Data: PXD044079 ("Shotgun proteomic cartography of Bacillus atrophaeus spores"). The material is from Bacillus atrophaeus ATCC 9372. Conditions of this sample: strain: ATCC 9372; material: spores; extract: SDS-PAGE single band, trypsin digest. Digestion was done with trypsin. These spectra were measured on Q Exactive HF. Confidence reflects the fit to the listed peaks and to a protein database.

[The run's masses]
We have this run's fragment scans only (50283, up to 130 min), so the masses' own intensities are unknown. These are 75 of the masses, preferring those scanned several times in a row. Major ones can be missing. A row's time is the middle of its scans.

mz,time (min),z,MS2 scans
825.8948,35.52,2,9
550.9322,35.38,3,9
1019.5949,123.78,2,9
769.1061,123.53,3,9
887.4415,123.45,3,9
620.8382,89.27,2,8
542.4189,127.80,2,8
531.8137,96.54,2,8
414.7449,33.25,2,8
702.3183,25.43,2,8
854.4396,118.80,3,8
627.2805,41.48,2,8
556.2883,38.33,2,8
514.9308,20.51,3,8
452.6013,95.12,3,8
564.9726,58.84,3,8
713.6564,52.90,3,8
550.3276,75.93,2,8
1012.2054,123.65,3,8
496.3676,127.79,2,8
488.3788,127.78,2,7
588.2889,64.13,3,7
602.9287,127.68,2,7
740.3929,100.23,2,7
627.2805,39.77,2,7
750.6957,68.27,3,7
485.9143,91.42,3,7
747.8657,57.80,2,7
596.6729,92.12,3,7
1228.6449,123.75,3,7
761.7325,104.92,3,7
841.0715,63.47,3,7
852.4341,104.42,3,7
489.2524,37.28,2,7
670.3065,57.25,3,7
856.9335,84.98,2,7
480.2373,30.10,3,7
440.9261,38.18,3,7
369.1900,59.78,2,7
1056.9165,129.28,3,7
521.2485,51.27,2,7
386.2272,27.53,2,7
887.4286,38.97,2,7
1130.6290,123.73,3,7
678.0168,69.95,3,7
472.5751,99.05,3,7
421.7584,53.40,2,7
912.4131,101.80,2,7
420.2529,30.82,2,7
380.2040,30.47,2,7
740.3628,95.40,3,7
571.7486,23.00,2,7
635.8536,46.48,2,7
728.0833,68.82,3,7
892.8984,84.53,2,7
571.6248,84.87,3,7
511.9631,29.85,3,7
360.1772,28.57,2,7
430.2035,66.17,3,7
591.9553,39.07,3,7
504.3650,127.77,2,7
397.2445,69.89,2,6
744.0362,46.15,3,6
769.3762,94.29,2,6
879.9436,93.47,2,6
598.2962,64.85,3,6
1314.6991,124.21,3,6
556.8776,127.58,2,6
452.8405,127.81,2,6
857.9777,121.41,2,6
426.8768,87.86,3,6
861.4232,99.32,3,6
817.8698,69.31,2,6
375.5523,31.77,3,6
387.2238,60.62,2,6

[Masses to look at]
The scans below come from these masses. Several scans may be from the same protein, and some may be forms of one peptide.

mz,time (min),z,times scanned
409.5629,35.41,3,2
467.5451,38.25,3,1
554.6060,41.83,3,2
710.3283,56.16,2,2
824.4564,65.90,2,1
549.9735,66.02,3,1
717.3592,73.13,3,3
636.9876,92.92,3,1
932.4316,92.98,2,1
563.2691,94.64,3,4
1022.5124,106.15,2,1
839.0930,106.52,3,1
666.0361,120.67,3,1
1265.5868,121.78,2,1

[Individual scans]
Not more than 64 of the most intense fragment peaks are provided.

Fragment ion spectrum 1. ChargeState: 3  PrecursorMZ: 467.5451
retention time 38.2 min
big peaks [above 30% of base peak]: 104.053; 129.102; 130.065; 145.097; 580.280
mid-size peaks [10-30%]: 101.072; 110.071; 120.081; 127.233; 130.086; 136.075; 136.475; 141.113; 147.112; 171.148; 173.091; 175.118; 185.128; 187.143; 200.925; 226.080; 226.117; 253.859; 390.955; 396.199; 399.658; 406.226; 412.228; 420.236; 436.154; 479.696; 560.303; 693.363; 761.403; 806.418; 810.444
Proposed peptide: unidentified

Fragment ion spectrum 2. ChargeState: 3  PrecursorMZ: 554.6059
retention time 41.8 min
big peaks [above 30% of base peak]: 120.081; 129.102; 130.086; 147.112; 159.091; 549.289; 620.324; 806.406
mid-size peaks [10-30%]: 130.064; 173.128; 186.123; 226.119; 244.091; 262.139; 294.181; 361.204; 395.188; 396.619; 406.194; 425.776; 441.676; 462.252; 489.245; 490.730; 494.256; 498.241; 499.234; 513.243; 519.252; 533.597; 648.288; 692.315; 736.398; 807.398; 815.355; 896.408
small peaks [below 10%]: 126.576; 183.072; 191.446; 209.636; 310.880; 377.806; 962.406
Proposed peptide: NKHNTNFWASTVDK (99%)
Source protein: Phosphoglycolate phosphatase (BATR1942_20735, A0ABM5M4H1)
Assigned peaks: 120.081 immonium F; 129.102 y1-H2O; 130.086 y1-NH3; 147.112 y1; 159.091 immonium W; 226.119 b2-NH3; 262.139 y2; 361.204 y3; 395.188 y7-NH3^2; 462.252 y4; 494.256 b4; 549.289 y5; 620.324 y6; 692.315 b6-NH3; 806.406 y7

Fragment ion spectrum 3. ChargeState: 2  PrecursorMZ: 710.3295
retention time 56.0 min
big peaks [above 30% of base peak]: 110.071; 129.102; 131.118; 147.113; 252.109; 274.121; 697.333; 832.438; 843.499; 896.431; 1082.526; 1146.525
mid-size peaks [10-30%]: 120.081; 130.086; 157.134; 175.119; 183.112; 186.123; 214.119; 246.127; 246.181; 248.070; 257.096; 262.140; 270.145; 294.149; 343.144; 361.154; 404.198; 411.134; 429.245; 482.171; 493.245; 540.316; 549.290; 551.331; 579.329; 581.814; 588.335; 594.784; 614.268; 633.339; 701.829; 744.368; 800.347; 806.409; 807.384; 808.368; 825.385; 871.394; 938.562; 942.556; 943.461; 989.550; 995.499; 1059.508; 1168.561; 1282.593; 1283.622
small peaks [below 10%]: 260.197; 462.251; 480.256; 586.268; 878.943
Compared with scan 2, this peptide measures about 242.15 Da lighter. Recurring here: scan 2's y1, y2, y4, y5 and y7. Moved by the same mass: that scan's b4 to 252.109 (b2 here).
Proposed peptide: HNTNFWASTVDK (90%)
Source protein: Phosphoglycolate phosphatase (BATR1942_20735, A0ABM5M4H1)
Assigned peaks: 110.071 immonium H; 120.081 immonium F; 129.102 y1-H2O; 130.086 y1-NH3; 147.113 y1; 252.109 b2; 262.140 y2; 462.251 y4; 549.290 y5; 614.268 b5; 701.829 prec-NH3^2; 800.347 b6; 806.409 y7; 871.394 b7; 1168.561 y10; 1282.593 y11
Looks chimeric with: IC(+57.02)SYAQGFAQM(+15.99)K, charge 2, m/z 710.32; its peaks: 274.121 b2; 294.149 y2; 361.154 b3; 493.245 y4; 697.333 y6; 896.431 y8; 1146.525 y10

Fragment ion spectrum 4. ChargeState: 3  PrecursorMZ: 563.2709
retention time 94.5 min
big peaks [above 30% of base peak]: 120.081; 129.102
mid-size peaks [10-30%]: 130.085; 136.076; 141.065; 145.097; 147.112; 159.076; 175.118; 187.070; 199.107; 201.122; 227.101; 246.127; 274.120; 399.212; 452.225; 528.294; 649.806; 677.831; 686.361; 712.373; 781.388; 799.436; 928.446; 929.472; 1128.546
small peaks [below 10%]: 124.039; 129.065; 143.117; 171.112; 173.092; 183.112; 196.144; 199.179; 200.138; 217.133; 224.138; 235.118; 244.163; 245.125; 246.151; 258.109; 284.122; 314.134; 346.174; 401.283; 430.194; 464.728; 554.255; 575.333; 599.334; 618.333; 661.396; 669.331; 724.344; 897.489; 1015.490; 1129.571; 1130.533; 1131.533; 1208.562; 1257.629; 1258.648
Proposed peptide: GEFPESITDHEWLK (90%)
Source protein: Phosphoglycolate phosphatase (BATR1942_20735, A0ABM5M4H1)
Assigned peaks: 120.081 immonium F; 129.102 y1-H2O; 130.085 y1-NH3; 147.112 y1; 159.076 a2; 187.070 b2; 314.134 int(PES); 452.225 y11^3; 464.728 y7^2; 677.831 y11^2; 712.373 y5; 928.446 y7
Looks chimeric with: TAEQPFTILSAPHFK, charge 3, m/z 562.97; its peaks: 173.092 b2; 430.194 b4; 528.294 y4; 686.361 y6; 799.436 y7

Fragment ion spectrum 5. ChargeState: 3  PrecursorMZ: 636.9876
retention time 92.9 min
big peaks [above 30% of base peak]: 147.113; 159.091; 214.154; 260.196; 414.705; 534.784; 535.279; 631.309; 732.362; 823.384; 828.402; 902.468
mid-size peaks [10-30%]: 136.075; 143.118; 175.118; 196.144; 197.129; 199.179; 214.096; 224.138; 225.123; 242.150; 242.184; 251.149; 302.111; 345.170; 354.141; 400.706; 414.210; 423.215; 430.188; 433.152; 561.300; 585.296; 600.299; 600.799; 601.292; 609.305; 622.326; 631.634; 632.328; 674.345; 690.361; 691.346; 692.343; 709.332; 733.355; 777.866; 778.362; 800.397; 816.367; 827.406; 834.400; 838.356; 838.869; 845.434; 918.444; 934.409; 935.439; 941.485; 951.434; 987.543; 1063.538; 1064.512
Proposed peptide: QLLHTDHIQMMWDLK (99%)
Source protein: Phosphoglycolate phosphatase (BATR1942_20735, A0ABM5M4H1)
Assigned peaks: 147.113 y1; 159.091 immonium W; 214.154 a2; 224.138 b2-H2O; 225.123 b2-NH3; 242.150 b2; 242.184 y2-H2O; 251.149 int(LH); 260.196 y2; 302.111 int(WD); 354.141 int(HTD); 414.210 b7-H2O^2; 414.705 b7-NH3^2; 423.215 b7^2; 433.152 int(MWD); 534.784 b9-H2O^2; 535.279 b9-NH3^2; 561.300 y4; 600.299 b10-H2O^2; 600.799 b10-NH3^2; 601.292 y9^2; 609.305 b10^2; 631.309 prec-NH3^3; 690.361 b6-H2O; 691.346 b6-NH3; 692.343 y5; 709.332 y11^2; 777.866 y12^2; 778.362 y12^2 13C; 816.367 b13-H2O^2; 823.384 y6; 827.406 b7-H2O; 828.402 b7-NH3; 834.400 y13^2; 845.434 b7; 934.409 y7-NH3; 941.485 b8-NH3; 951.434 y7; 1064.512 y8

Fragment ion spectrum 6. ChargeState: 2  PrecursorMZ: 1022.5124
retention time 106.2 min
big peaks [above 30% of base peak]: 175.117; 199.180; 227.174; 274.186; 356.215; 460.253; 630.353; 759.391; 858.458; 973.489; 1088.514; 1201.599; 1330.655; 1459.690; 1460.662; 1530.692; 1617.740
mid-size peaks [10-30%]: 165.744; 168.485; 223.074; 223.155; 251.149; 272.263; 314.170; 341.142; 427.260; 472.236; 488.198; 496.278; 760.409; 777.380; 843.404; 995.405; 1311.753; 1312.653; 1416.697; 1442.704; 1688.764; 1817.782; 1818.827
Proposed peptide: IIEASAEELDDVEGIGEVR (99%)
Source protein: DNA integrity scanning protein DisA (disA, A0ABN3ZKN8)
Assigned peaks: 175.117 y1; 199.180 a2; 227.174 b2; 274.186 y2; 314.170 int(IEA); 356.215 b3; 427.260 b4; 460.253 y4; 496.278 b5-H2O; 630.353 y6; 759.391 y7; 843.404 b8; 858.458 y8; 973.489 y9; 1088.514 y10; 1201.599 y11; 1312.653 y12-H2O; 1330.655 y12; 1459.690 y13; 1530.692 y14; 1617.740 y15; 1688.764 y16

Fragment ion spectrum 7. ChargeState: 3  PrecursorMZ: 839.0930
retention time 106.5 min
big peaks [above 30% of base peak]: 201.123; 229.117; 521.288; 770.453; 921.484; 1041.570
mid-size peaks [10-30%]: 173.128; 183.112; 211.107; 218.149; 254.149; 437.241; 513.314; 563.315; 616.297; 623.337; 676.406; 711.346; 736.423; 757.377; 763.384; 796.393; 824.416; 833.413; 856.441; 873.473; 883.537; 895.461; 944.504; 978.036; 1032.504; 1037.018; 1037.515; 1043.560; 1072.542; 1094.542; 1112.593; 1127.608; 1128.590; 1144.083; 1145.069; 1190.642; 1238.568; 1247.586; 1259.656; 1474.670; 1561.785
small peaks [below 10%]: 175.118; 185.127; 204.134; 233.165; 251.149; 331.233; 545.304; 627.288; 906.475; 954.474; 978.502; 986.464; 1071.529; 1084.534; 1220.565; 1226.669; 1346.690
Proposed peptide: EVVDGGFHINTSFAPAHLYELAK (99%)
Source protein: DNA integrity scanning protein DisA (disA, A0ABN3ZKN8)
Assigned peaks: 185.127 int(LA); 201.123 a2; 211.107 b2-H2O; 218.149 y2; 229.117 b2; 251.149 int(HI); 331.233 y3; 437.241 y7^2; 521.288 y9^2; 623.337 y5; 711.346 int(PAHLYE); 736.423 y6; 833.413 prec-NH3^3; 856.441 y7-NH3; 873.473 y7; 906.475 y16^2; 944.504 y8; 954.474 b9; 1037.018 y19^2; 1037.515 y19^2 13C; 1041.570 y9; 1094.542 y20^2; 1112.593 y10; 1144.083 y21^2; 1238.568 b12-H2O; 1259.656 y11; 1346.690 y12; 1474.670 b14; 1561.785 y14

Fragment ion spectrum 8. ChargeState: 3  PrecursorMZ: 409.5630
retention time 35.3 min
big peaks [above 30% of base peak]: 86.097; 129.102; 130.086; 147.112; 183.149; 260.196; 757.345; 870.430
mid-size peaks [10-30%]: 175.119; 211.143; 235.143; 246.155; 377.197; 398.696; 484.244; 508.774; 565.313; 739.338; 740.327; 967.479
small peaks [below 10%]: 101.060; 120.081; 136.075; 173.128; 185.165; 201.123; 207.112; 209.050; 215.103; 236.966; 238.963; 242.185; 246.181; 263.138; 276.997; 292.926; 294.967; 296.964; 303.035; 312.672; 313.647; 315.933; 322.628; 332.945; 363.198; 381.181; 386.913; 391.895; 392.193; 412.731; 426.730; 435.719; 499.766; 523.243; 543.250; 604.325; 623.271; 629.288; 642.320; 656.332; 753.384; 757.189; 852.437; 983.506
Proposed peptide: PIQREEVDIK (99%)
Source protein: Phosphoglycolate phosphatase (BATR1942_20735, A0ABM5M4H1)
Assigned peaks: 86.097 immonium L/I; 129.102 y1-H2O; 130.086 y1-NH3; 147.112 y1; 183.149 a2; 211.143 b2; 215.103 int(VD); 242.185 y2-H2O; 260.196 y2; 312.672 b5^2; 377.197 b6^2; 426.730 b7^2; 484.244 b8^2; 499.766 y8-H2O^2; 508.774 y8^2; 543.250 int(QREE); 565.313 y9^2; 753.384 b6; 967.479 b8

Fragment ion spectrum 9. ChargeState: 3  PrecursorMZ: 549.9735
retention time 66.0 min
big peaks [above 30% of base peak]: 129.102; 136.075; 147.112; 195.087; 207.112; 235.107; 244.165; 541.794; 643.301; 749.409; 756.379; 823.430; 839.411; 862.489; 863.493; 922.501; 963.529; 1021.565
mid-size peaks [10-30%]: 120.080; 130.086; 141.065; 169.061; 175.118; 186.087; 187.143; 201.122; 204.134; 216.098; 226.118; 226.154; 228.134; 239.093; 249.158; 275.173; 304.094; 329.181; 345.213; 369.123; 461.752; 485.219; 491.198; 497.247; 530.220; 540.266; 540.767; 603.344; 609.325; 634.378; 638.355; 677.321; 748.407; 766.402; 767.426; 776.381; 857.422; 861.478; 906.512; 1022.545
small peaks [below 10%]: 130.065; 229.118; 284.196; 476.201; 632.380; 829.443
Proposed peptide: ANTGGLIVVGYNDKVK (90%)
Source protein: DNA integrity scanning protein DisA (disA, A0ABN3ZKN8)
Assigned peaks: 129.102 y1-H2O; 130.086 y1-NH3; 136.075 immonium Y; 147.112 y1; 169.061 b2-NH3; 186.087 b2; 216.098 int(TGG); 228.134 int(GGL); 284.196 int(GLI); 329.181 int(TGGL); 461.752 y8^2; 603.344 y5; 766.402 y6; 823.430 y7; 922.501 y8; 1021.565 y9
Looks chimeric with: HGMGFILTPK, charge 2, m/z 550.80; its peaks: 195.087 b2; 244.165 y2; 345.213 y3; 530.220 b5; 643.301 b6; 756.379 b7; 906.512 y8; 963.529 y9

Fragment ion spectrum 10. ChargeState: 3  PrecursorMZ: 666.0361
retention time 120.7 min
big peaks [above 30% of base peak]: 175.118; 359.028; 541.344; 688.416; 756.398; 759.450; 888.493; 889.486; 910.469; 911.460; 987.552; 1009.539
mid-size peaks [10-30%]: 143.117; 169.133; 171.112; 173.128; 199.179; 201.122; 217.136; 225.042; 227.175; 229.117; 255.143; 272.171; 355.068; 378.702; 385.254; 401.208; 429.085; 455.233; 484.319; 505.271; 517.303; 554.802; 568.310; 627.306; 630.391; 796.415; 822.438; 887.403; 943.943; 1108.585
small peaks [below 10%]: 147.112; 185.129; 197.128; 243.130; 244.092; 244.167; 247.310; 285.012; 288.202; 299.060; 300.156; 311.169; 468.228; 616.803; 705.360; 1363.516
Proposed peptide: LPM(+15.99)PIVENVVEAFGVLPR (99%)
Source protein: DNA integrity scanning protein DisA (disA, A0ABN3ZKN8)
Assigned peaks: 175.118 y1; 201.122 int(VE-CO); 229.117 int(VE); 244.092 int(EN); 255.143 y2-NH3; 272.171 y2; 300.156 int(VEA); 385.254 y3; 455.233 b4; 484.319 y4; 541.344 y5; 568.310 b5; 688.416 y6; 759.450 y7; 796.415 b7; 888.493 y8; 910.469 b8; 987.552 y9; 1009.539 b9

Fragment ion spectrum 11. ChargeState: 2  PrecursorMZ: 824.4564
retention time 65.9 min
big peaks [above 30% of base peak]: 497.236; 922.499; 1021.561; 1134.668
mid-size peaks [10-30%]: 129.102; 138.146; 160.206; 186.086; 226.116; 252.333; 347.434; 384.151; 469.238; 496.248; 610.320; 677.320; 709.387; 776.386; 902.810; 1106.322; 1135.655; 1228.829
Same neutral mass as scan 9, in a different charge state and at about the same time. Shared peaks include scan 9's b2, y8 and y9.
Proposed peptide: ANTGGLIVVGYNDKVK (90%)
Source protein: DNA integrity scanning protein DisA (disA, A0ABN3ZKN8)
Assigned peaks: 129.102 y1-H2O; 186.086 b2; 384.151 b5-NH3; 496.248 b6-H2O; 497.236 b6-NH3; 610.320 b7-NH3; 709.387 b8-NH3; 922.499 y8; 1021.561 y9; 1134.668 y10

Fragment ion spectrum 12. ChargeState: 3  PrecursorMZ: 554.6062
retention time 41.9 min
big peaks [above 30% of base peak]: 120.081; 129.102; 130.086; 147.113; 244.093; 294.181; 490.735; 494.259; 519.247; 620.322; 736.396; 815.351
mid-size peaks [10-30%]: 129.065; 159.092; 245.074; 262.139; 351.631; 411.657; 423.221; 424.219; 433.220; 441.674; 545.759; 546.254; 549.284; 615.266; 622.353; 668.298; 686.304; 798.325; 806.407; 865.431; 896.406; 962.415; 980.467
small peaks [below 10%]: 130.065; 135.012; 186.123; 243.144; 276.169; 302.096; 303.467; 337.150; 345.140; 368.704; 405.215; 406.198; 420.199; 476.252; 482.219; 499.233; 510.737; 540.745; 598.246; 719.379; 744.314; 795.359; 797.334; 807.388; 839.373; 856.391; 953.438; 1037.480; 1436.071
The same precursor as scan 2 and at about the same time. The peaks in common include that scan's y1, y2, y5, y6 and y7.
Proposed peptide: NKHNTNFWASTVDK (90%)
Source protein: Phosphoglycolate phosphatase (BATR1942_20735, A0ABM5M4H1)
Assigned peaks: 120.081 immonium F; 129.102 y1-H2O; 130.086 y1-NH3; 147.113 y1; 159.092 immonium W; 243.144 b2; 262.139 y2; 549.284 y5; 620.322 y6; 806.407 y7; 839.373 b7-NH3

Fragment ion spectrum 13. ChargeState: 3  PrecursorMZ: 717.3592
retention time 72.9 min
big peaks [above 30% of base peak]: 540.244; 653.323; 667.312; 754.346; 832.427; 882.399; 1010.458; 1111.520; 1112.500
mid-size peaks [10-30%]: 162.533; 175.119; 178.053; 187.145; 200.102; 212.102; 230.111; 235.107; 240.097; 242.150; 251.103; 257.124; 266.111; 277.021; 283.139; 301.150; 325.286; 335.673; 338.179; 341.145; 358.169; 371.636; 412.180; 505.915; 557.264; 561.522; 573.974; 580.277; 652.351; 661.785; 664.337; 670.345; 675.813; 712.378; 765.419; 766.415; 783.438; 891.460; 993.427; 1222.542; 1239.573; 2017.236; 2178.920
Proposed peptide: QTAQQLIQQTQQSSNQYR (99%)
Source protein: AMP-dependent synthetase and ligase (BATR1942_17805, A0ABM5M2V0)
Assigned peaks: 175.119 y1; 200.102 int(AQ); 212.102 b2-H2O; 230.111 b2; 242.150 int(QL); 257.124 int(QQ); 283.139 b3-H2O; 301.150 b3; 338.179 y2; 358.169 int(QQT); 412.180 b4-NH3; 540.244 b5-NH3; 557.264 b5; 580.277 y4; 652.351 b6-H2O; 653.323 b6-NH3; 667.312 y5; 670.345 b6; 675.813 y11-NH3^2; 754.346 y6; 765.419 b7-H2O; 766.415 b7-NH3; 783.438 b7; 882.399 y7; 993.427 y8-NH3; 1010.458 y8; 1111.520 y9; 1222.542 y10-NH3; 1239.573 y10

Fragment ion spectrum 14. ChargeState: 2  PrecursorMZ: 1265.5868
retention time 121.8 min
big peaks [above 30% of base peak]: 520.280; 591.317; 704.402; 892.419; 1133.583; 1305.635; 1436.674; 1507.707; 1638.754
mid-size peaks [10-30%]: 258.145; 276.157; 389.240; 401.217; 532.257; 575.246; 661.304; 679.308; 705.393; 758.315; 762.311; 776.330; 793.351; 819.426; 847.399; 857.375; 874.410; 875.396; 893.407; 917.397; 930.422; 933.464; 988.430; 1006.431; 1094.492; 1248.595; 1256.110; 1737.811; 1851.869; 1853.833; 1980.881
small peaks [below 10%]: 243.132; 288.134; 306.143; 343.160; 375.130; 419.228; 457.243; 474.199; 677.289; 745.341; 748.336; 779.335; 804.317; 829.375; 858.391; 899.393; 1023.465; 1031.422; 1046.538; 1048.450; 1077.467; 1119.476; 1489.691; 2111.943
Proposed peptide: LGFTMENVMAMGDSLNDIAMIEK (99%)
Source protein: Phosphoglycolate phosphatase (BATR1942_20735, A0ABM5M4H1)
Assigned peaks: 243.132 int(IE); 258.145 y2-H2O; 276.157 y2; 288.134 int(GFT-H2O); 306.143 int(GFT); 343.160 int(ENV); 375.130 int(MEN); 389.240 y3; 401.217 b4-H2O; 419.228 b4; 474.199 int(MENV); 520.280 y4; 532.257 b5-H2O; 591.317 y5; 661.304 b6-H2O; 679.308 b6; 704.402 y6; 745.341 y14-H2O^2; 776.330 b7-NH3; 793.351 b7; 819.426 y7; 874.410 b8-H2O; 875.396 b8-NH3; 892.419 b8; 933.464 y8; 1006.431 b9-NH3; 1023.465 b9; 1046.538 y9; 1077.467 b10-NH3; 1094.492 b10; 1133.583 y10; 1248.595 y11; 1305.635 y12; 1436.674 y13; 1489.691 y14-H2O; 1507.707 y14; 1638.754 y15; 1737.811 y16; 1851.869 y17; 1980.881 y18; 2111.943 y19

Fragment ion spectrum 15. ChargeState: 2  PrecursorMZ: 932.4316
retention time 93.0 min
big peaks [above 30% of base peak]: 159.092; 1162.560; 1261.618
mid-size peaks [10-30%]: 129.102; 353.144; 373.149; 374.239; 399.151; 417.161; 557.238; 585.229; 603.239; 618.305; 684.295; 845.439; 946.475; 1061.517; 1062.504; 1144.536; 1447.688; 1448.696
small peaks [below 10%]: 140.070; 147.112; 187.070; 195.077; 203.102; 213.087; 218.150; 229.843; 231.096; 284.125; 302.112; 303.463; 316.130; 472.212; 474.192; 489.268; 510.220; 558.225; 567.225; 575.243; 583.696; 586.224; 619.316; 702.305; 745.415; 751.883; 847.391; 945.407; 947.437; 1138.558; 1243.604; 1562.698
Proposed peptide: ETADWVTDTNIEDGVAK (99%)
Source protein: Phosphoglycolate phosphatase (BATR1942_20735, A0ABM5M4H1)
Assigned peaks: 129.102 y1-H2O; 147.112 y1; 159.092 immonium W; 187.070 int(AD); 203.102 a2; 213.087 b2-H2O; 218.150 y2; 231.096 b2; 284.125 b3-H2O; 302.112 int(DW); 373.149 int(ADW); 374.239 y4; 399.151 b4-H2O; 417.161 b4; 489.268 y5; 575.243 a5; 585.229 b5-H2O; 603.239 b5; 618.305 y6; 684.295 b6-H2O; 702.305 b6; 845.439 y8; 946.475 y9; 1061.517 y10; 1144.536 y11-H2O; 1162.560 y11; 1243.604 y12-H2O; 1261.618 y12; 1447.688 y13; 1448.696 y13 13C

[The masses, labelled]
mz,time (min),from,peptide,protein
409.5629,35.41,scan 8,PIQREEVDIK,Phosphoglycolate phosphatase (A0ABM5M4H1)
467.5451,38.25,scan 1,not assigned,-
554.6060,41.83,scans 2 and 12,NKHNTNFWASTVDK,Phosphoglycolate phosphatase (A0ABM5M4H1)
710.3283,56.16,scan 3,HNTNFWASTVDK,Phosphoglycolate phosphatase (A0ABM5M4H1)
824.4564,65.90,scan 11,ANTGGLIVVGYNDKVK,disA
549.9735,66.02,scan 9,ANTGGLIVVGYNDKVK,disA
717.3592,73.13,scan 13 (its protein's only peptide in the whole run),QTAQQLIQQTQQSSNQYR,AMP-dependent synthetase and ligase (A0ABM5M2V0) (rests on one peptide)
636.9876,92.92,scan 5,QLLHTDHIQMMWDLK,Phosphoglycolate phosphatase (A0ABM5M4H1)
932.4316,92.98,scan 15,ETADWVTDTNIEDGVAK,Phosphoglycolate phosphatase (A0ABM5M4H1)
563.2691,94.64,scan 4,GEFPESITDHEWLK,Phosphoglycolate phosphatase (A0ABM5M4H1)
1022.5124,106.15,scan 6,IIEASAEELDDVEGIGEVR,disA
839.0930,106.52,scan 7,EVVDGGFHINTSFAPAHLYELAK,disA
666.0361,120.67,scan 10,LPM(+15.99)PIVENVVEAFGVLPR,disA
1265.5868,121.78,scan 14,LGFTMENVMAMGDSLNDIAMIEK,Phosphoglycolate phosphatase (A0ABM5M4H1)

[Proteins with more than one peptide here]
- Scans 2, 3, 4, 5, 8, 12, 14 and 15: 7 peptides of Phosphoglycolate phosphatase (BATR1942_20735, A0ABM5M4H1). These scans cover residues 2-11, 89-117, 121-134, 188-210 and 226-242 of its 249 residues.
- Scans 6, 7, 9, 10 and 11: 4 peptides of DNA integrity scanning protein DisA (disA, A0ABN3ZKN8). These scans cover residues 37-75 and 303-339 of its 360 residues.